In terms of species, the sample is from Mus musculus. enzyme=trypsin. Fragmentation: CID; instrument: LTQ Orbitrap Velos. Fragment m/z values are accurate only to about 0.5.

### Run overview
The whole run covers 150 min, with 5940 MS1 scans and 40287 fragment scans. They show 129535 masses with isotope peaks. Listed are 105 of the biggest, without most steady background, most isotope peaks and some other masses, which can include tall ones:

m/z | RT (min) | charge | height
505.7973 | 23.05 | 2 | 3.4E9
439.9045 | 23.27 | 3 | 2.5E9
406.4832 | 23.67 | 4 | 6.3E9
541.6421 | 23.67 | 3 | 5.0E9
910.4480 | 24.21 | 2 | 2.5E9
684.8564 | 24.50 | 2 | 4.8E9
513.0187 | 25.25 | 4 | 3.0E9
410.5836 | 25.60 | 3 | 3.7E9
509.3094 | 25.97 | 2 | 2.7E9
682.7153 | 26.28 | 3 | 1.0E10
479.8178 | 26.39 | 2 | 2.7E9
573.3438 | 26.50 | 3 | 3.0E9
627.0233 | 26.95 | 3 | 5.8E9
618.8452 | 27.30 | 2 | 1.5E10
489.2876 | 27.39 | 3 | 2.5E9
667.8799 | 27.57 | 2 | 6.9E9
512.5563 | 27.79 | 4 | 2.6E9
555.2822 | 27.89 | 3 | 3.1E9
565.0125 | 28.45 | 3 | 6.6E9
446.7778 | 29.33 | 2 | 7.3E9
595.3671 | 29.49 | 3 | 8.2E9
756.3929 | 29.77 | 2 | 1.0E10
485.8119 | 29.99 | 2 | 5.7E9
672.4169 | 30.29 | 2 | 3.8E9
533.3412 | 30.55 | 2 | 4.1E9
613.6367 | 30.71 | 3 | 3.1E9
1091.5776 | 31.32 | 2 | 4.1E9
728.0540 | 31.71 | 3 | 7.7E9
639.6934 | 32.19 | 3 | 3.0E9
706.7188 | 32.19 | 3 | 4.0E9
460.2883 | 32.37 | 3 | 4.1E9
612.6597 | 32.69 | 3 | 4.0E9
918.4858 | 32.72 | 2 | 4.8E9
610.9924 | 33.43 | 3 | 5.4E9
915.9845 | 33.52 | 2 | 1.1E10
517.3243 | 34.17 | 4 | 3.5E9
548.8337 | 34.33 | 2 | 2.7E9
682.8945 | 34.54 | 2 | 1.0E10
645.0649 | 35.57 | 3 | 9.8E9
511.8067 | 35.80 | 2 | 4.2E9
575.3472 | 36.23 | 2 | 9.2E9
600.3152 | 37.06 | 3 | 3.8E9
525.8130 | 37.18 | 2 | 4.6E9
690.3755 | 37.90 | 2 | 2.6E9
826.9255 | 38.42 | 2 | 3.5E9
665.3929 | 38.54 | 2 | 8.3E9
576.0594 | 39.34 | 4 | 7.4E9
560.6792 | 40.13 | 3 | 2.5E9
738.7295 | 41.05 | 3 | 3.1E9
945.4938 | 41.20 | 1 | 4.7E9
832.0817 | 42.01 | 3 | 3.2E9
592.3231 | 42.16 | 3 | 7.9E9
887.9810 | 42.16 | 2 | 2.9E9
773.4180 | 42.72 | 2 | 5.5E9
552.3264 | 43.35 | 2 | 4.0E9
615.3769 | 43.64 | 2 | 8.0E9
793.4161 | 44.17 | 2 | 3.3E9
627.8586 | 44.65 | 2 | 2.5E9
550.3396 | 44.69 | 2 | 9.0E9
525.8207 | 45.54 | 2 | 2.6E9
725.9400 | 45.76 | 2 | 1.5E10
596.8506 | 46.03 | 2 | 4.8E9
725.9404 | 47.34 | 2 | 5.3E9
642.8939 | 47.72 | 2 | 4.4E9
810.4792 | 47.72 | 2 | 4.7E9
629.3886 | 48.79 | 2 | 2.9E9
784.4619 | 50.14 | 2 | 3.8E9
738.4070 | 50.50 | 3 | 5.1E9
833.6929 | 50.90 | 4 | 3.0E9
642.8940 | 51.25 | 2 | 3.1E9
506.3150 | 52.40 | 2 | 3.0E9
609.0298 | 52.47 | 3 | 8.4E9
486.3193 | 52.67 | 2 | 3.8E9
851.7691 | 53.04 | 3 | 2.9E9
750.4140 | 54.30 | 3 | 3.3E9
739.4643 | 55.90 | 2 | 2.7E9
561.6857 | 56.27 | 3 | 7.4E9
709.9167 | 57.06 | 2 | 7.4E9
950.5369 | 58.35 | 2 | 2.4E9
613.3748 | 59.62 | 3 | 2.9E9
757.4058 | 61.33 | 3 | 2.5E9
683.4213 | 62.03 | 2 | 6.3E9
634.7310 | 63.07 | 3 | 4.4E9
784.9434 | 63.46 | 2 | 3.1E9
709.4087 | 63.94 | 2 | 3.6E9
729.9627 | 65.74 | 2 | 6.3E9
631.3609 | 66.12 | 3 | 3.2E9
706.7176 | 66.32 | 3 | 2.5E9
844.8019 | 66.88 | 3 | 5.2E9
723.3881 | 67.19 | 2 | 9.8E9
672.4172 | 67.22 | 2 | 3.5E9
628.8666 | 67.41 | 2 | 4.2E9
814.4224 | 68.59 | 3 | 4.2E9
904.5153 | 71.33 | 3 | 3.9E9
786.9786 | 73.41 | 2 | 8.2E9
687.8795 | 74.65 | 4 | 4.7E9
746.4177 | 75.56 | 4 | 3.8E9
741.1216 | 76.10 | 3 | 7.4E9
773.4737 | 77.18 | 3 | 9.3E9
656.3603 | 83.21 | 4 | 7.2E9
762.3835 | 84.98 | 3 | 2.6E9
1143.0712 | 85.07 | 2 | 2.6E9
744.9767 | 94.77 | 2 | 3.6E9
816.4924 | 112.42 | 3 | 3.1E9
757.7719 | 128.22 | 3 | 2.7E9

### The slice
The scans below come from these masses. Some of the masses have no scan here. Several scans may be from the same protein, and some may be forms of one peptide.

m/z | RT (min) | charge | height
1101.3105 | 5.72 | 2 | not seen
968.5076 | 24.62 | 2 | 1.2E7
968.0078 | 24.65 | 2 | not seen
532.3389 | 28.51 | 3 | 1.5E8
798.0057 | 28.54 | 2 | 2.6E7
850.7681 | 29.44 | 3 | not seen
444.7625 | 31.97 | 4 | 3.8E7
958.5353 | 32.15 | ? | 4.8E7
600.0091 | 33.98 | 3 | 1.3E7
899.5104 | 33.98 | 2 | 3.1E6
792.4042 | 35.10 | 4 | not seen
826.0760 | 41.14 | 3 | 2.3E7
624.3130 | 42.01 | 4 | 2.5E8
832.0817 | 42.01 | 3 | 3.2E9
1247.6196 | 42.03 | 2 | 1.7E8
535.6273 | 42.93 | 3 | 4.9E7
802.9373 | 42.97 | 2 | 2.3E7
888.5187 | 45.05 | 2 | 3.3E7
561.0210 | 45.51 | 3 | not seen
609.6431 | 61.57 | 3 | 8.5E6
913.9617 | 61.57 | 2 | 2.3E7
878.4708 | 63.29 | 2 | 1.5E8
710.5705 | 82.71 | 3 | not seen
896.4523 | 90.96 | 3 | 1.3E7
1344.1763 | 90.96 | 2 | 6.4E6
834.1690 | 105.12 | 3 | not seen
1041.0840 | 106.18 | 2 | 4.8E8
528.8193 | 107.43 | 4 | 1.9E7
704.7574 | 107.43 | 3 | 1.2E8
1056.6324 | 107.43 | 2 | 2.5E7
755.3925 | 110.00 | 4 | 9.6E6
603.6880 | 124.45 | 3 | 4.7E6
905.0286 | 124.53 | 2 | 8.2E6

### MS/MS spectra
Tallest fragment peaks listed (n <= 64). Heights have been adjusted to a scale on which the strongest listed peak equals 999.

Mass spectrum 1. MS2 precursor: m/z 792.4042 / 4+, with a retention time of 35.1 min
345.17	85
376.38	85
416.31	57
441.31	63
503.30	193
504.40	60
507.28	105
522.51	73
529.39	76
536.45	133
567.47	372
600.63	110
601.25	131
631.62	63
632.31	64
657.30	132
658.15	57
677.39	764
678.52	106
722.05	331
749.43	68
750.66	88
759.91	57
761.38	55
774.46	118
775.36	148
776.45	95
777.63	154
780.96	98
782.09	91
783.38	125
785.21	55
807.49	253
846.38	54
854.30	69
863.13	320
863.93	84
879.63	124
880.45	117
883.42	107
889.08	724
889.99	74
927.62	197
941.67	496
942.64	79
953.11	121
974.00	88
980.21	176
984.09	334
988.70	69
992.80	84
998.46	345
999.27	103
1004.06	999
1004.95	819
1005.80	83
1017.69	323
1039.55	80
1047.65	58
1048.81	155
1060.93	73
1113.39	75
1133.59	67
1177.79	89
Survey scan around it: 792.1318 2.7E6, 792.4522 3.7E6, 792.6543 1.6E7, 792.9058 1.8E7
Peak labels:
889.08,b13^2 or b18^3
941.67,y22^3
567.47,y8^2
998.46,b22^3
984.09,y15^2
722.05,b10^2
1017.69,b15^2
863.13,y13^2
807.49,b12^2
927.62,y14^2
503.30,y5
1048.81,y16^2
777.63,y11^2
536.45,b7^2
657.30,b4 or b9^2
953.11,b14^2
1177.79,y18^2
750.66,b11^2
345.17,b1
1039.55,y16-H2O^2
529.39,b3
1113.39,y17^2
1060.93,b16^2
1133.59,y8
504.40,y5+i
416.31,b2
Possible peptides: {"(tmt)-DALQREEELEGNYQESWK(tmt)PSGSR": "99%"}
Protein: Elongin-A (Eloa, Q8CB77)

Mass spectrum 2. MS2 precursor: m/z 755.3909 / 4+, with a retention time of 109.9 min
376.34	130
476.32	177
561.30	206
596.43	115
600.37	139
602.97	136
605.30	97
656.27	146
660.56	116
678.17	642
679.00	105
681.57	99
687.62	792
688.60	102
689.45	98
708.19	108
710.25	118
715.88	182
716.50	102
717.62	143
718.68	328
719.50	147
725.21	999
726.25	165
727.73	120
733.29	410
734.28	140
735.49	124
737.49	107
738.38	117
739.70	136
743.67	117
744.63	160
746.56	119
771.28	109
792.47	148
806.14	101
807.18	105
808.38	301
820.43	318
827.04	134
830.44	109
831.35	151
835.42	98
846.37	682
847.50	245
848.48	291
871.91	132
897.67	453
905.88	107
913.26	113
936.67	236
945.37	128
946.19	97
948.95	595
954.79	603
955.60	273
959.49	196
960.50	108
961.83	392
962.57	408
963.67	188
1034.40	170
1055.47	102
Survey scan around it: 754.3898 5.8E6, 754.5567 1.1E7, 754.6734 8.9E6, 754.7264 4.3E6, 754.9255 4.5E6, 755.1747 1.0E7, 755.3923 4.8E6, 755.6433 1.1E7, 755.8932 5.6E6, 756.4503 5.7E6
Peak labels:
725.21,b13^3
687.62,b12^3
846.37,y8
948.95,b20^3
897.67,b10^2 or y20^3
733.29,y7
961.83,b11^2
820.43,b16^3
848.48,y13^2 or y19^3
847.50,y8+i
561.30,y5
959.49,y9
476.32,b2
734.28,y7+i
913.26,y14^2
960.50,y9+i
835.42,b4
Possible peptides: {"(tmt)-VFC(nem)MTEEELK(tmt)EHLLGDSAIDR": "99%"}
Protein: Actin-histidine N-methyltransferase (Setd3, Q91WC0)

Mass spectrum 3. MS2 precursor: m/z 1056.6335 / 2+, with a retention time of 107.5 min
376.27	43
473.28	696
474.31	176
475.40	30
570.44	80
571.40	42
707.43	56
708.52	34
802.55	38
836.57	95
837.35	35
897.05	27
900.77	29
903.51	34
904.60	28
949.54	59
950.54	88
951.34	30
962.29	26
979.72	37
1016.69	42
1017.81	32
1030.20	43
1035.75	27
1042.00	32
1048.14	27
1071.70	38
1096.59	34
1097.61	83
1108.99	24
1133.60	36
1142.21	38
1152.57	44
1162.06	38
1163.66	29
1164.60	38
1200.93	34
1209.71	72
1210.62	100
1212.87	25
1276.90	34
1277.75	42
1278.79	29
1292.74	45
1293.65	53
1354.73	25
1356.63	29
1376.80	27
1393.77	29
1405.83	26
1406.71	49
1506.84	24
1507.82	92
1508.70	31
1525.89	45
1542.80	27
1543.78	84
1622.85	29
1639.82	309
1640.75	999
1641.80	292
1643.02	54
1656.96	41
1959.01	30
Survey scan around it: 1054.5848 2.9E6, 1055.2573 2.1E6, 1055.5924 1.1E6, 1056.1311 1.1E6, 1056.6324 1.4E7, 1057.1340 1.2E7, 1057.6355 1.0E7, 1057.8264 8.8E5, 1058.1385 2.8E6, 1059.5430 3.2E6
Peak labels:
473.28,y2
1639.82,b12
474.31,y2+i
836.57,b5
1507.82,b11-NH3
1209.71,b8
949.54,b6
707.43,b4
1293.65,b9-NH3
1292.74,b9-H2O
1525.89,y11-NH3
376.27,y1
1016.69,y7
802.55,y5
1276.90,y9
903.51,y6
1096.59,b7
1017.81,y7+i
1508.70,b11-NH3+i
1622.85,b12-NH3
1163.66,y8
1393.77,b10-H2O
1542.80,y11
1405.83,y10
1506.84,b11-H2O
Possible peptides: {"(tmt)-NIIHELFLTTLDPK(tmt)": "99%"}
Protein: Acyl-coenzyme A thioesterase 9, mitochondrial (Acot9, Q9R0X4)

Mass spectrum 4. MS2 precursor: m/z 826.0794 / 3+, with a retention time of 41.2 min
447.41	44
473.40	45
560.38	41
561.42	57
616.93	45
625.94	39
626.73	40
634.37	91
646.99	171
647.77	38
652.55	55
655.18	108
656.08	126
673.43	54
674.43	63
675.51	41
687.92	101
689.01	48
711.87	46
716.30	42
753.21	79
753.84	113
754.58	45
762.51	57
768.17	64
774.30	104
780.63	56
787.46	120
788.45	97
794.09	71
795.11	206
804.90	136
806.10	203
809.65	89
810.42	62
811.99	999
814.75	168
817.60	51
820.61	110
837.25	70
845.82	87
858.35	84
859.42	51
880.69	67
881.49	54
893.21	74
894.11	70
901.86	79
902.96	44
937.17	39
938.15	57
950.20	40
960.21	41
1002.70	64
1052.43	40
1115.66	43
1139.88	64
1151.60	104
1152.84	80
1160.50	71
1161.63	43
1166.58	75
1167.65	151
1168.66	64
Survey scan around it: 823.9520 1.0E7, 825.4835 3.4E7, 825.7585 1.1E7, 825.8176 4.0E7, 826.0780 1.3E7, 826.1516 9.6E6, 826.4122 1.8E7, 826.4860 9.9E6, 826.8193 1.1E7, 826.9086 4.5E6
Peak labels: none made
Possible peptides: no reliable match

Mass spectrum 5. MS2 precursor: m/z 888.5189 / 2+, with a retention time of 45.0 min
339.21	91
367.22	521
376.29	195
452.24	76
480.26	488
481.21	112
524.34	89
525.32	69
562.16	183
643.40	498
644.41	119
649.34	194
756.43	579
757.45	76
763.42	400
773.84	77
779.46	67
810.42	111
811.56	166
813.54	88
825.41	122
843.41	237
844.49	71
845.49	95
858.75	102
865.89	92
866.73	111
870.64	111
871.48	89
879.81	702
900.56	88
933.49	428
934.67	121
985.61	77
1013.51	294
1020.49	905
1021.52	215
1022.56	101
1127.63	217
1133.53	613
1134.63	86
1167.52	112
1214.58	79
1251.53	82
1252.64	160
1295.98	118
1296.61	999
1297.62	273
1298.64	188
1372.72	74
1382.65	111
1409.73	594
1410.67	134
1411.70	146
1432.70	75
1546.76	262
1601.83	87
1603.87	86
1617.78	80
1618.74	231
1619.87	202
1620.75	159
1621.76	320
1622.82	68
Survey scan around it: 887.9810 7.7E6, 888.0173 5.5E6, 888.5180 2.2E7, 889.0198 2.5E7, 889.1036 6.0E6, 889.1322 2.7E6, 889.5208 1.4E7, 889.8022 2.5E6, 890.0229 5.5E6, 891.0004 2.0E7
Peak labels:
1296.61,y9
1020.49,y7
879.81,precursor-H2O^2
1133.53,y8
1409.73,y10
756.43,b4
367.22,b1
643.40,b3
480.26,b2
933.49,y6
763.42,y4
1013.51,b7
1297.62,y9+i
843.41,b5
1127.63,b8
1021.52,y7+i
376.29,y1
649.34,y3
562.16,y2
1410.67,y10+i
825.41,b5-H2O
934.67,y6+i
644.41,b3+i
481.21,b2+i
1382.65,b10-H2O
339.21,a1
900.56,b6
1134.63,y8+i
1214.58,b9
985.61,a7
757.45,b4+i
452.24,a2
1372.72,a10
844.49,b5+i
Possible peptides: {"(tmt)-HIYLSGINSWK(tmt)": "99%"}
Protein: Carnitine O-palmitoyltransferase 1, muscle isoform (Cpt1b, Q924X2)

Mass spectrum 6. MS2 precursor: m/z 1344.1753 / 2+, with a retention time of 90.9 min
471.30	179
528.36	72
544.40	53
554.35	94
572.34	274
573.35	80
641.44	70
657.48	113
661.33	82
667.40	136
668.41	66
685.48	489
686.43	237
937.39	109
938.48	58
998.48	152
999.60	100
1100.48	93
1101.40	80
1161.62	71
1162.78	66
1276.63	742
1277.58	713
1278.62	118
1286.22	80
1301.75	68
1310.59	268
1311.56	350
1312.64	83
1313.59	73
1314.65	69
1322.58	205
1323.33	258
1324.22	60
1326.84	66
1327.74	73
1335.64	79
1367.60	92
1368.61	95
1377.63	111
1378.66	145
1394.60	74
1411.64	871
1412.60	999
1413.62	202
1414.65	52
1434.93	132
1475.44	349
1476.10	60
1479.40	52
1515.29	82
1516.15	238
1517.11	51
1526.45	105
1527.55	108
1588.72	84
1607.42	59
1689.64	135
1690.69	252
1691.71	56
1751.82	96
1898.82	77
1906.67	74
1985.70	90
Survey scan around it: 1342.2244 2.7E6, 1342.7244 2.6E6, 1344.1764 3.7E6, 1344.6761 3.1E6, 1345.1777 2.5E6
Peak labels:
1411.64,y11
1276.63,b9
1277.58,b9+i
685.48,b4
572.34,b3
1310.59,y10
686.43,b4+i
471.30,b2
998.48,b7
667.40,b4-H2O
1689.64,y13
657.48,a4
1377.63,b10
937.39,y7
999.60,b7+i
554.35,b3-H2O
1100.48,y8
661.33,y5
1101.40,y8+i
573.35,b3+i
1394.60,y11-NH3
1161.62,b8
938.48,y7+i
544.40,a3
Possible peptides: {"(tmt)-IQTLPSEYDTPLYFEEEEVR": "99%"}
Protein: Actin-histidine N-methyltransferase (Setd3, Q91WC0)

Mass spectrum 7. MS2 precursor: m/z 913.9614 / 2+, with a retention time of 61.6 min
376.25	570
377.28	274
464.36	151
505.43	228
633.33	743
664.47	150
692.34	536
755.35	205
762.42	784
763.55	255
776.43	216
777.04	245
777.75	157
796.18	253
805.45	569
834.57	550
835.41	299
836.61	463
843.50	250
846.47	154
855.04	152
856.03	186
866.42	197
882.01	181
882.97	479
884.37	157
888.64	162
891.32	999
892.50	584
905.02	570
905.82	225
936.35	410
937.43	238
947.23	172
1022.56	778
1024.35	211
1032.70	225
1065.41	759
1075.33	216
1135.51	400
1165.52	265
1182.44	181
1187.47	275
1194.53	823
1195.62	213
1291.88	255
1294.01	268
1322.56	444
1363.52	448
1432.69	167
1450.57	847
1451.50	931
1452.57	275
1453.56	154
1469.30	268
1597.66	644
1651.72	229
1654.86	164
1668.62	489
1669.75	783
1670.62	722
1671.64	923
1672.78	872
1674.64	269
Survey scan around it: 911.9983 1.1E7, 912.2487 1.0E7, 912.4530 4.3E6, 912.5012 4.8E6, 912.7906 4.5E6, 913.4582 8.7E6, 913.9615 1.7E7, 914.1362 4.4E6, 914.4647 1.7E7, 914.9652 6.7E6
Peak labels:
891.32,y5
1451.50,b9
1450.57,y9
1194.53,b7
762.42,y4
1022.56,y6
1065.41,b6
633.33,y3
892.50,y5+i
905.02,precursor-H2O^2
376.25,y1
805.45,b4
692.34,b3
1363.52,y8
1322.56,b8
936.35,b5
1135.51,y7
1452.57,b9+i
763.55,y4+i
937.43,b5+i
505.43,y2
1195.62,b7+i
1432.69,y9-H2O
464.36,b2
664.47,a3
Possible peptides: {"(tmt)-FSC(nem)LMEEQEK(tmt)": "99%"}
Protein: Dehydrodolichyl diphosphate synthase complex subunit Dhdds (Dhdds, Q99KU1)

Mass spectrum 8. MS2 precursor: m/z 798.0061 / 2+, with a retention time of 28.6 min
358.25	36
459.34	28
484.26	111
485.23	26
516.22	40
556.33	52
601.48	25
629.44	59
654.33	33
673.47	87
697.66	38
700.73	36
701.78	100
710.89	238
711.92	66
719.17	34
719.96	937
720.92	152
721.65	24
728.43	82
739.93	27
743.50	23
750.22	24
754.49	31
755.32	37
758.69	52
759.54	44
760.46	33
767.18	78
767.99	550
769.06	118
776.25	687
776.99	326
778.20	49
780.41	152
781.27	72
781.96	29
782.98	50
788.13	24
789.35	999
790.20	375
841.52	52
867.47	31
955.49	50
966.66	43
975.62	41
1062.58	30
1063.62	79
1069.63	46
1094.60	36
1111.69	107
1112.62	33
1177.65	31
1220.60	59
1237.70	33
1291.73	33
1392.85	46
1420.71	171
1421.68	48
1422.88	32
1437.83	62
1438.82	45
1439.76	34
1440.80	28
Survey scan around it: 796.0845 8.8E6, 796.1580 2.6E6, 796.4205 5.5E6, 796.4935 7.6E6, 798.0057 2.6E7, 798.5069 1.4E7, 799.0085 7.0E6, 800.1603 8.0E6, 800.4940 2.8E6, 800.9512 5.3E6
Peak labels:
789.35,precursor-H2O^2
710.89,b11^2
1420.71,b11
484.26,y4
1111.69,b8
728.43,b5
629.44,b4
841.52,b6
955.49,b7
1421.68,b11+i
1392.85,a11
966.66,y8
516.22,b3
1094.60,b8-NH3
358.25,b1
1112.62,b8+i
1237.70,y11
867.47,y7
754.49,y6
1062.58,y9-NH3
459.34,b2
485.23,y4+i
Possible peptides: {"(tmt)-QTGIVLNRPVLR": "99%"}
Protein: Splicing factor 3B subunit 2 (Sf3b2, Q3UJB0)

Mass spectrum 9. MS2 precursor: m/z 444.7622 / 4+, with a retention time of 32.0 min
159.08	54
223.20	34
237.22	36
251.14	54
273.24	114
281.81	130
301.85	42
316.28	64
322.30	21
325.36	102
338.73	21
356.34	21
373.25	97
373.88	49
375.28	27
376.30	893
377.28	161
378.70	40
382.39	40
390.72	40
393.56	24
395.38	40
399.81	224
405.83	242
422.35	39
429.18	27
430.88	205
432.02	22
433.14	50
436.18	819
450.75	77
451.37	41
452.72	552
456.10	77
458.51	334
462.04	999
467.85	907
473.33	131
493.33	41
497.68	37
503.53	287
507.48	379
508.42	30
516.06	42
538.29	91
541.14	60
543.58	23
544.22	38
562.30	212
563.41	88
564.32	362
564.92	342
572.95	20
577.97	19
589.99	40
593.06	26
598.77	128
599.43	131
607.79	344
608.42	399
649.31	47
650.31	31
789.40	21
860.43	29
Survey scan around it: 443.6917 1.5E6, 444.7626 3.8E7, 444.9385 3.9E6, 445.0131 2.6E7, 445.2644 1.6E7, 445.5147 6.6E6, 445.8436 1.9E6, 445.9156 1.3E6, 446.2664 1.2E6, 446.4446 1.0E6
Peak labels:
376.30,y1
507.48,b7^2
564.32,b8^2
607.79,b9^2
562.30,y2
377.28,y1+i
281.81,y2^2
598.77,b9-H2O^2
325.36,y3^2
563.41,y2+i
450.75,b6^2
159.08,imm W
422.35,b5^2
Possible peptides: {"(tmt)-HIYLSGINSWK(tmt)": "99%"}
Protein: Carnitine O-palmitoyltransferase 1, muscle isoform (Cpt1b, Q924X2)

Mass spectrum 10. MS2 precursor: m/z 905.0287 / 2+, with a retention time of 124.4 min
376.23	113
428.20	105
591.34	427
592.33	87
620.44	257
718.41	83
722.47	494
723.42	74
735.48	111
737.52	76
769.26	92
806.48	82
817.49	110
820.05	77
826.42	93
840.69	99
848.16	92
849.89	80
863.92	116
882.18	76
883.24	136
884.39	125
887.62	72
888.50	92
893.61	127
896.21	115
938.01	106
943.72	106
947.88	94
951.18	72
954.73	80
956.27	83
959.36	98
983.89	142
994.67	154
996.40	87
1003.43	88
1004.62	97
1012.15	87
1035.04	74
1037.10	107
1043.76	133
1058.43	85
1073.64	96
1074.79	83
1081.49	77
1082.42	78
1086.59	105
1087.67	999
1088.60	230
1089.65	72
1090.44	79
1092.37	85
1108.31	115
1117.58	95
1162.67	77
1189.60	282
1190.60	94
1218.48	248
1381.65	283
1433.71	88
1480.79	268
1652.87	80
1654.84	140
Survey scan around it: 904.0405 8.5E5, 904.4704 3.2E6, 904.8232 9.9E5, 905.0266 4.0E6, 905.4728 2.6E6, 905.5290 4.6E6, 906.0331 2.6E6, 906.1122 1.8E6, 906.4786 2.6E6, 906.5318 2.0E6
Peak labels:
1087.67,y8
722.47,b4
591.34,b3
1381.65,y10
1189.60,b9
1480.79,y11
620.44,y3
1218.48,y9
1088.60,y8+i
896.21,precursor-H2O^2
376.23,y1
735.48,y4
428.20,b2
1190.60,b9+i
1003.43,b7
1433.71,b11
592.33,b3+i
718.41,y4-NH3
806.48,y5
723.42,b4+i
Possible peptides: {"(tmt)-VVYMPALADMLK(tmt)": "99%"}
Protein: F-box and leucine-rich repeat protein 18 (Fbxl18, E9PYR1)

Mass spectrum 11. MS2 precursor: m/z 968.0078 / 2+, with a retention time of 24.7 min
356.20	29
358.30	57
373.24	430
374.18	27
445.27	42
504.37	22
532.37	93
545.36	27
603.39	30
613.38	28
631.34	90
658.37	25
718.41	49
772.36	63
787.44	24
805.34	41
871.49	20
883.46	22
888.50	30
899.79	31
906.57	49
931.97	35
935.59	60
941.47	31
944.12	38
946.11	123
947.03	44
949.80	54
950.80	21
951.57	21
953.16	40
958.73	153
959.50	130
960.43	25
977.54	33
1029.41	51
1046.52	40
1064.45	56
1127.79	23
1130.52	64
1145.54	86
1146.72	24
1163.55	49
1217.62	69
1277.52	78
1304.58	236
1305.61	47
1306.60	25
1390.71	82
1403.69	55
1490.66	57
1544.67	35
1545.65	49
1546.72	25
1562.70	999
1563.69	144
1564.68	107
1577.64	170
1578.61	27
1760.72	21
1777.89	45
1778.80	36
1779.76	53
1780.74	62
Peak labels:
1562.70,b14
373.24,y3
1304.58,y13
1577.64,y16
1563.69,b14+i
532.37,b3
631.34,b4
1145.54,b10-H2O
1390.71,b12
1277.52,b11
1217.62,y12
1130.52,y11
772.36,y7
1490.66,y15
358.30,b1
1064.45,b9
1403.69,y14
1029.41,y10
906.57,b7
1163.55,b10
718.41,b5
1545.65,b14-NH3
1305.61,y13+i
445.27,b2
805.34,b6
1046.52,b9-H2O
1544.67,b14-H2O
977.54,b8
941.47,y9-NH3
603.39,a4
888.50,b7-H2O
356.20,y3-NH3
613.38,b4-H2O
374.18,y3+i
545.36,y5
1578.61,y16+i
1546.72,b14-NH3+i
658.37,y6
787.44,b6-H2O
1146.72,b10-H2O+i
504.37,a3
1760.72,b16
871.49,y8
Possible peptides: {"(tmt)-QSSVSSTASVNLGDPTR": "99%"}
Protein: Erbin (Erbin, Q80TH2)

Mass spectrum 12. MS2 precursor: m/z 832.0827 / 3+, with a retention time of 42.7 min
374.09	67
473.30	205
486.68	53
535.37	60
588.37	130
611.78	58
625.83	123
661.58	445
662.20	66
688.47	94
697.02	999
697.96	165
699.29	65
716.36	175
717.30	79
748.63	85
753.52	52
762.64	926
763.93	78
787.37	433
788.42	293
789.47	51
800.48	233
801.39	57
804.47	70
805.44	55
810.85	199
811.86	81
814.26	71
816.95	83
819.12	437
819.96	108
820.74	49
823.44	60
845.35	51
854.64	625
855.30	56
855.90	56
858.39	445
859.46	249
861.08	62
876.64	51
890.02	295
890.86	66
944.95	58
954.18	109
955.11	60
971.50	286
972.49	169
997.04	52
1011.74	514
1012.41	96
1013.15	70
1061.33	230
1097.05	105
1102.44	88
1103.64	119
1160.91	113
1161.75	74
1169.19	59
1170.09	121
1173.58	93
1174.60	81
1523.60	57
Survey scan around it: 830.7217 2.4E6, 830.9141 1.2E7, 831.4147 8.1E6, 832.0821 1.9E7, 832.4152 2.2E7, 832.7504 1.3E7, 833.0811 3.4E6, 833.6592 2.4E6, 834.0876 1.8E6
Peak labels:
697.02,b11^2
762.64,b12^2
854.64,b14^2
1011.74,b17^2
661.58,b10^2
858.39,y8
819.12,b13^2
787.37,y7
890.02,b15^2
971.50,y9
859.46,y8+i
1061.33,b18^2
473.30,y4
716.36,y6
588.37,y5
625.83,b9^2
1160.91,b20^2
954.18,b16^2
1173.58,y11
1102.44,y10
1174.60,y11+i
717.30,y6+i
374.09,y3
699.29,y6-NH3
944.95,b16-H2O^2
1523.60,b12
845.35,b14-H2O^2
Possible peptides: {"(tmt)-ADRDESSPYAAMLAAQDVAQR": "99%"}
Protein: Small ribosomal subunit protein uS11 (Rps14, P62264)

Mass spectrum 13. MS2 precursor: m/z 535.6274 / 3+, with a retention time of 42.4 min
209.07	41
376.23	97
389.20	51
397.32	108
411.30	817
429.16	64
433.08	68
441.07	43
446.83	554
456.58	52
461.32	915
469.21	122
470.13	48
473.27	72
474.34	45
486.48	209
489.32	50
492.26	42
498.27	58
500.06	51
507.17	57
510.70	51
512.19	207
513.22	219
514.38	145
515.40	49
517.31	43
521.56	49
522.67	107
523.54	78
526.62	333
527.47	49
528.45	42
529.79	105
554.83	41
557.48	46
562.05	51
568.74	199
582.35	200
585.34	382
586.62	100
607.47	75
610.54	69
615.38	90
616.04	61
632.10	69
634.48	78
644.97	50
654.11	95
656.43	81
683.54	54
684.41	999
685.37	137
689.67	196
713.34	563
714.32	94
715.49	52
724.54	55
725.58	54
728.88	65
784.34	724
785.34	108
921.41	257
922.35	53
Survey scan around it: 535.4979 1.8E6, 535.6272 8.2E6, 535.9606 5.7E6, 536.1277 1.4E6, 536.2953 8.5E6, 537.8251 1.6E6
Peak labels:
684.41,b5
461.32,y7^2
411.30,b6^2
784.34,y6
713.34,y5
446.83,b7^2
585.34,b4
921.41,y7
512.19,b8^2
582.35,y4
568.74,b9^2
685.37,b5+i
469.21,y3
785.34,y6+i
529.79,precursor-H2O^3
714.32,y5+i
656.43,a5
634.48,b10^2
922.35,y7+i
510.70,y8^2
470.13,y3+i
Possible peptides: {"(tmt)-LGNAVHAMIMYR": "99%"}
Protein: Carnitine O-palmitoyltransferase 1, muscle isoform (Cpt1b, Q924X2)

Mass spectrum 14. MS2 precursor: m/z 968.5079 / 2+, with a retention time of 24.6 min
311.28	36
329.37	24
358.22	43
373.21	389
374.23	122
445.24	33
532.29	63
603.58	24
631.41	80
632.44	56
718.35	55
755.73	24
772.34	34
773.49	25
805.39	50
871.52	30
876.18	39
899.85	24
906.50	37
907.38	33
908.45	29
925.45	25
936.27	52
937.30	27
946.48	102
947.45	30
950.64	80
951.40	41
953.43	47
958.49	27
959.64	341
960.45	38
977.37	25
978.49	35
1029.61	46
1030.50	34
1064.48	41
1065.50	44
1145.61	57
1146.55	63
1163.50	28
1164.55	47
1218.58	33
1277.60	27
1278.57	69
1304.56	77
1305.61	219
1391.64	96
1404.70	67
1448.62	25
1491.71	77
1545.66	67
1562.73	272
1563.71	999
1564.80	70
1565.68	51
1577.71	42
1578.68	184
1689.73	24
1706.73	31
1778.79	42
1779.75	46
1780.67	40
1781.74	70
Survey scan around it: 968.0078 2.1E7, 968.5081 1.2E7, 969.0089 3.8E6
Peak labels:
373.21,y3
1562.73,b14
374.23,y3+i
631.41,b4
1304.56,y13
1545.66,b14-NH3
1146.55,b10-NH3
532.29,b3
1145.61,b10-H2O
718.35,b5
805.39,b6
1029.61,y10
358.22,b1
1577.71,y16
1064.48,b9
906.50,b7
772.34,y7
1030.50,y10+i
445.24,b2
871.52,y8
1163.50,b10
958.49,y9
1277.60,b11
977.37,b8
Possible peptides: {"(tmt)-QSSVSSTASVNLGDPTR with an M+1 precursor": "90%", "(tmt)-QSSVSSTASVN(deam)LGDPTR": "10%"}
Protein: Erbin (Erbin, Q80TH2)

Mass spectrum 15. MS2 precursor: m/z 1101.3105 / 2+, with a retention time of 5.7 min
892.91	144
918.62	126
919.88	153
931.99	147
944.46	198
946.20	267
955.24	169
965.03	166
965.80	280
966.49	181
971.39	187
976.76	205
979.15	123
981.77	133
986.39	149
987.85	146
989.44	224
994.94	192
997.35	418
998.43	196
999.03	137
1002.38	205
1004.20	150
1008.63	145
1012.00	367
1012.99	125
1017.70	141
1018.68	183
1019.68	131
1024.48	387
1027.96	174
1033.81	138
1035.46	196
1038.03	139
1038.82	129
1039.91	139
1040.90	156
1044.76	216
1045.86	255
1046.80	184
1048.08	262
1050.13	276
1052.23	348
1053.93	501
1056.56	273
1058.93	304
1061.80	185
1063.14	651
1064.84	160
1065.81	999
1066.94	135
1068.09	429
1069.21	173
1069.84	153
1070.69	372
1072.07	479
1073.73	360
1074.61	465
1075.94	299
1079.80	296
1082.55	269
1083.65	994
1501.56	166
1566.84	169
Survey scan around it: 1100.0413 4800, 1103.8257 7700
Peak labels: none made
Possible peptides: no peptide assigned

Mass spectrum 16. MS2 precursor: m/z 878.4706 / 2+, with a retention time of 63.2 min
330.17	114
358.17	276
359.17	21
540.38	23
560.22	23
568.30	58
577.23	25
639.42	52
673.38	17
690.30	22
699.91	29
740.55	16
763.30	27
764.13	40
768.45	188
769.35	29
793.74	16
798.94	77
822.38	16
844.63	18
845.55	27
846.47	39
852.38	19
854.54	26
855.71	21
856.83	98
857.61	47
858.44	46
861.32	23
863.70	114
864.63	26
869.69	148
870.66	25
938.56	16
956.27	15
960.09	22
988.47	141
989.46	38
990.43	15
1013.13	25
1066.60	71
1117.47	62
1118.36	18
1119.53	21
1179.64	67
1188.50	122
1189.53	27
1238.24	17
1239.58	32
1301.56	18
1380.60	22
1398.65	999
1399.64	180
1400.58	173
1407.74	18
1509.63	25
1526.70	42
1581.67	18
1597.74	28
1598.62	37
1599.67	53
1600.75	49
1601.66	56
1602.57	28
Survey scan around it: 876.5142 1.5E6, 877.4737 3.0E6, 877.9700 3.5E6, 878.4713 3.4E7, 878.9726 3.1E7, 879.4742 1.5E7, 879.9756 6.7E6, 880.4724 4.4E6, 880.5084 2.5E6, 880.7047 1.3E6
Peak labels:
1398.65,y12
358.17,b1
768.45,b5
1399.64,y12+i
869.69,precursor-H2O^2
988.47,y8
1188.50,y10
330.17,a1
1066.60,b8
1179.64,b9
1117.47,y9
568.30,b3
639.42,b4
989.46,y8+i
699.91,y12^2
769.35,b5+i
1189.53,y10+i
577.23,y4
560.22,y4-NH3
540.38,a3
1380.60,y12-H2O
690.30,y5
359.17,b1+i
1118.36,y9+i
1407.74,b10
1581.67,b12
938.56,b7
Possible peptides: {"(tmt)-QPIAEIGQIC(nem)SSR": "99%"}
Protein: Cysteine desulfurase (Nfs1, Q9Z1J3)

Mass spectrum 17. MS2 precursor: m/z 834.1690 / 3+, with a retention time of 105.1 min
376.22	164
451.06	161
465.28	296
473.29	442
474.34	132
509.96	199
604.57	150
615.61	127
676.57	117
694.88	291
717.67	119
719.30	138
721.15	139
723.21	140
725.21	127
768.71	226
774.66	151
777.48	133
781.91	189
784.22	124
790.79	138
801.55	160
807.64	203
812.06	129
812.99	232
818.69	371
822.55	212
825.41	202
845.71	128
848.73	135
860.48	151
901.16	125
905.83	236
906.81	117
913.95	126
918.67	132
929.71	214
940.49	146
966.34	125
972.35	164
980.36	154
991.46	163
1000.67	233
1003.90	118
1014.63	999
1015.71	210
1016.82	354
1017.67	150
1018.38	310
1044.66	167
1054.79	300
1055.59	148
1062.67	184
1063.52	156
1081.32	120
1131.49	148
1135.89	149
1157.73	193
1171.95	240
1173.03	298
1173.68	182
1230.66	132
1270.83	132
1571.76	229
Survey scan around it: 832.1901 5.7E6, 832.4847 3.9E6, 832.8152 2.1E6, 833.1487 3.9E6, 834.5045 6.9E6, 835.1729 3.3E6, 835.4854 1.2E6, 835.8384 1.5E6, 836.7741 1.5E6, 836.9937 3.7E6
Peak labels:
1014.63,b13^2
473.29,y2
1018.38,b6
1054.79,y14^2
465.28,y4^2
1571.76,b11
929.71,y4
1157.73,y6
1044.66,y5
376.22,y1
1131.49,b7
940.49,y13^2
777.48,b11-H2O^2
474.34,y2+i
1270.83,y7
1230.66,b8
676.57,y8-H2O^2
Possible peptides: {"(tmt)-YC(nem)PNSVLVIIDVK(tmt)PK(tmt)": "99%"}
Protein: 26S proteasome non-ATPase regulatory subunit 7 (Psmd7, P26516)

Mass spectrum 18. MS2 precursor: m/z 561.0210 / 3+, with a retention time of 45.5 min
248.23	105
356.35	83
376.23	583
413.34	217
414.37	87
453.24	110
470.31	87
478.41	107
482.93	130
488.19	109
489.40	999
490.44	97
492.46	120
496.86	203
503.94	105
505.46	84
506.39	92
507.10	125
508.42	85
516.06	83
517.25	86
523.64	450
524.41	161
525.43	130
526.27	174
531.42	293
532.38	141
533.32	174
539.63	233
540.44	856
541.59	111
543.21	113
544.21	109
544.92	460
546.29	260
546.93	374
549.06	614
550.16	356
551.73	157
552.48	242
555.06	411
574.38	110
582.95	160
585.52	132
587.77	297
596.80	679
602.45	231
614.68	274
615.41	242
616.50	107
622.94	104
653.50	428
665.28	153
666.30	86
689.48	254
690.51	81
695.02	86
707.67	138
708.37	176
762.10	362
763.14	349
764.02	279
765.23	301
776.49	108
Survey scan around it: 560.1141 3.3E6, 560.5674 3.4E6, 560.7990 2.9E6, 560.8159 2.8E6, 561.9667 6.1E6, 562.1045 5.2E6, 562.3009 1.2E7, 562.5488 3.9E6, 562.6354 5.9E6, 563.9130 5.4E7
Peak labels:
489.40,y2
540.44,b8^2
596.80,b9^2
376.23,y1
653.50,b10^2
555.06,precursor-H2O^3
689.48,y4
602.45,y3
496.86,b7^2
482.93,y7^2
453.24,b6^2
776.49,y5
490.44,y2+i
690.51,y4+i
Possible peptides: {"(tmt)-RIAFSTSSLLK(tmt)": "99%"}
Protein: Acyl-coenzyme A thioesterase 9, mitochondrial (Acot9, Q9R0X4) (or a close relative)

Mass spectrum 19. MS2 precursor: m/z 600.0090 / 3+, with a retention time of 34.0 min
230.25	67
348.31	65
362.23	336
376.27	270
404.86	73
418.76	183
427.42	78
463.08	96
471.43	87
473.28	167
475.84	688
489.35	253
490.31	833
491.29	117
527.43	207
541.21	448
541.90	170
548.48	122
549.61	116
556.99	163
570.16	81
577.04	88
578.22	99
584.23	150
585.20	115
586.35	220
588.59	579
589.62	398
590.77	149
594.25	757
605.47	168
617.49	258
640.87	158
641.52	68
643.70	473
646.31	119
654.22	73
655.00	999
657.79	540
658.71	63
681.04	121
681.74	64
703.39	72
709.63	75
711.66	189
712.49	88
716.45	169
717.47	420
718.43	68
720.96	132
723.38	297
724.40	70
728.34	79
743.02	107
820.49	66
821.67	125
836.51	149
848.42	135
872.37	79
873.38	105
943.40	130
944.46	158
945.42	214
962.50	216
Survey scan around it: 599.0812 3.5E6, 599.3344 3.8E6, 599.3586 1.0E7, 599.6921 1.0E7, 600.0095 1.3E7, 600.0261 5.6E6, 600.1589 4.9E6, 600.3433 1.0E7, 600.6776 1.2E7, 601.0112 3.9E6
Peak labels:
655.00,b9^2
490.31,y2
594.25,precursor-H2O^3
475.84,b6^2
541.21,b7^2
717.47,y4
362.23,b4^2
723.38,b4
376.27,y1
586.35,b3
962.50,y6
418.76,b5^2
473.28,y2-NH3 or y6-NH3^2
836.51,b5
848.42,y5
720.96,y10^2
491.29,y2+i
471.43,b2
404.86,y8^3
724.40,b4+i
718.43,y4+i
Possible peptides: {"(tmt)-QLDHINMNINK(tmt)": "99%"}
Protein: Erbin (Erbin, Q80TH2)

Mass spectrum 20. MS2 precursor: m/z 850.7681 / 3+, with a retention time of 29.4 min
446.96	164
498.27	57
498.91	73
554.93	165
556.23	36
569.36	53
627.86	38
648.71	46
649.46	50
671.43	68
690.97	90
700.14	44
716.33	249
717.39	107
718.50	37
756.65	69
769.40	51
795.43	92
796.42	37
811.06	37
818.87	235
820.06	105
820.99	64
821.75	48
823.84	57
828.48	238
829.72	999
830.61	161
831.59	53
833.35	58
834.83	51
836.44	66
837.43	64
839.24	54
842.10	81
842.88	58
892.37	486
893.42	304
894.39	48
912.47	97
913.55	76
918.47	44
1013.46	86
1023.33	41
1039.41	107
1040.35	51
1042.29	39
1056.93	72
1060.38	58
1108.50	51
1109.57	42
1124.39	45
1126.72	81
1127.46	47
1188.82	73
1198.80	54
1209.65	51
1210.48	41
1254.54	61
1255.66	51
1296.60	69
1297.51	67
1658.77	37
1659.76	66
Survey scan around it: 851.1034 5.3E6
Peak labels:
829.72,b14^2
892.37,y7
893.42,y7+i
716.33,b5
446.96,y7^2
717.39,b5+i
1039.41,y8
912.47,b7
795.43,y6 or b6-H2O
690.97,b12-H2O^2
1013.46,b8
1126.72,b9
1296.60,y11
671.43,b11^2
1297.51,y11+i
1254.54,b10
569.36,y4
769.40,y13^2
1108.50,b9-H2O
1209.65,y10
1255.66,b10+i
1040.35,y8+i
648.71,y11^2
1210.48,y10+i
627.86,b10^2
1658.77,b14
Possible peptides: {"(tmt)-AETANPVTLQSGLM(ox)PPEHQER": "99%"}
Protein: Membrane-spanning 4-domains, subfamily A, member 4A (Ms4a4a, A0A087WRT7)

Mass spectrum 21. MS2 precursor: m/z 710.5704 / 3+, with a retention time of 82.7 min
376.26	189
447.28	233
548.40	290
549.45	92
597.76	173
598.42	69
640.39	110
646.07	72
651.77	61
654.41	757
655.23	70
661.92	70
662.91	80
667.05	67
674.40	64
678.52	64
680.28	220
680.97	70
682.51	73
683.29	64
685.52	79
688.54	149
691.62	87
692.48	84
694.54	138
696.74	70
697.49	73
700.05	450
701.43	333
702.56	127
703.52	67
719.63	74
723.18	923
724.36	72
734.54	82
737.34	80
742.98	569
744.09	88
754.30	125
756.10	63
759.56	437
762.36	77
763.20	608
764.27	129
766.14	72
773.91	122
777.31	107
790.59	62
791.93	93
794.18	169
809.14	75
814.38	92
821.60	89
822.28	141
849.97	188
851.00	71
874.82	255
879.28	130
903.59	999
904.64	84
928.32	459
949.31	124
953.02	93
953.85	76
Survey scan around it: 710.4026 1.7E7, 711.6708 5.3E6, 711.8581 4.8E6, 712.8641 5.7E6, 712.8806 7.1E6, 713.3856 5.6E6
Peak labels: none made
Possible peptides: no reliable match

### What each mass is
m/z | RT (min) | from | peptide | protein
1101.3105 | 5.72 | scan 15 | unknown | -
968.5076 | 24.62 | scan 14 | (tmt)-QSSVSSTASVNLGDPTR with an M+1 precursor | Erbin
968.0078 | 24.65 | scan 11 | (tmt)-QSSVSSTASVNLGDPTR | Erbin
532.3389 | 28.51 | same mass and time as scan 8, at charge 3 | (tmt)-QTGIVLNRPVLR | Sf3b2
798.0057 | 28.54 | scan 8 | (tmt)-QTGIVLNRPVLR | Sf3b2
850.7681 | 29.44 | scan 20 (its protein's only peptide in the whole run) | (tmt)-AETANPVTLQSGLM(ox)PPEHQER | Ms4a4a (rests on one peptide)
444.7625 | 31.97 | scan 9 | (tmt)-HIYLSGINSWK(tmt) | Cpt1b
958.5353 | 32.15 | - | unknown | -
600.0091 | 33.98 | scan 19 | (tmt)-QLDHINMNINK(tmt) | Erbin
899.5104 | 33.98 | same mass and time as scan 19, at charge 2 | (tmt)-QLDHINMNINK(tmt) | Erbin
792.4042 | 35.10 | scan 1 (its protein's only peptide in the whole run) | (tmt)-DALQREEELEGNYQESWK(tmt)PSGSR | Eloa (rests on one peptide)
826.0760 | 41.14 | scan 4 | unknown | -
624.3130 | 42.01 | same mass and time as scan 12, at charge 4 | (tmt)-ADRDESSPYAAMLAAQDVAQR | Rps14
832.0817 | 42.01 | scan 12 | (tmt)-ADRDESSPYAAMLAAQDVAQR | Rps14
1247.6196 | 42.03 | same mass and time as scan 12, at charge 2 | (tmt)-ADRDESSPYAAMLAAQDVAQR | Rps14
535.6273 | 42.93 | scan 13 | (tmt)-LGNAVHAMIMYR | Cpt1b
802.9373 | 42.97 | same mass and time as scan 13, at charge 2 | (tmt)-LGNAVHAMIMYR | Cpt1b
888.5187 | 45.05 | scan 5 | (tmt)-HIYLSGINSWK(tmt) | Cpt1b
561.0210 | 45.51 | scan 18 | (tmt)-RIAFSTSSLLK(tmt) | Acot9 (or a close relative)
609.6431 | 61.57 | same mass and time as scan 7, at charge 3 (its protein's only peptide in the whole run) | (tmt)-FSC(nem)LMEEQEK(tmt) | Dhdds (rests on one peptide)
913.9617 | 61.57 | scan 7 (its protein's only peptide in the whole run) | (tmt)-FSC(nem)LMEEQEK(tmt) | Dhdds (rests on one peptide)
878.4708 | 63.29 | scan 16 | (tmt)-QPIAEIGQIC(nem)SSR | Nfs1
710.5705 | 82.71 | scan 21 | unknown | -
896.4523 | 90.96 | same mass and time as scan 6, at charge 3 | (tmt)-IQTLPSEYDTPLYFEEEEVR | Setd3
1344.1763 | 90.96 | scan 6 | (tmt)-IQTLPSEYDTPLYFEEEEVR | Setd3
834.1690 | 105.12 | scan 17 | (tmt)-YC(nem)PNSVLVIIDVK(tmt)PK(tmt) | Psmd7
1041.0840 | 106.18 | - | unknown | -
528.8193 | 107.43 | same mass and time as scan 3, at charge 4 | (tmt)-NIIHELFLTTLDPK(tmt) | Acot9
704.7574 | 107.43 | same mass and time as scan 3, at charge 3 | (tmt)-NIIHELFLTTLDPK(tmt) | Acot9
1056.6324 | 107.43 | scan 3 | (tmt)-NIIHELFLTTLDPK(tmt) | Acot9
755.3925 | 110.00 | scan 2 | (tmt)-VFC(nem)MTEEELK(tmt)EHLLGDSAIDR | Setd3
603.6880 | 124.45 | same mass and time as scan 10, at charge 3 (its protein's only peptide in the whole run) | (tmt)-VVYMPALADMLK(tmt) | Fbxl18 (rests on one peptide)
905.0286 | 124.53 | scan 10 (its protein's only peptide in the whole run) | (tmt)-VVYMPALADMLK(tmt) | Fbxl18 (rests on one peptide)

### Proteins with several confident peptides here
- Scans 2 and 6: 2 peptides of Actin-histidine N-methyltransferase (Setd3, Q91WC0). These scans cover residues 176-195 and 387-407 of its 594 residues.
- Scans 3 and 18: 2 peptides of Acyl-coenzyme A thioesterase 9, mitochondrial (Acot9, Q9R0X4). These scans cover residues 240-250 and 259-272 of its 439 residues. 1 of the peptides could also come from a close relative.
- Scans 5, 9 and 13: 2 peptides of Carnitine O-palmitoyltransferase 1, muscle isoform (Cpt1b, Q924X2). These scans cover residues 30-40 and 274-285 of its 772 residues.
- Scans 11, 14 and 19: 2 peptides of Erbin (Erbin, Q80TH2). These scans cover residues 756-766 and 1075-1091 of its 1402 residues.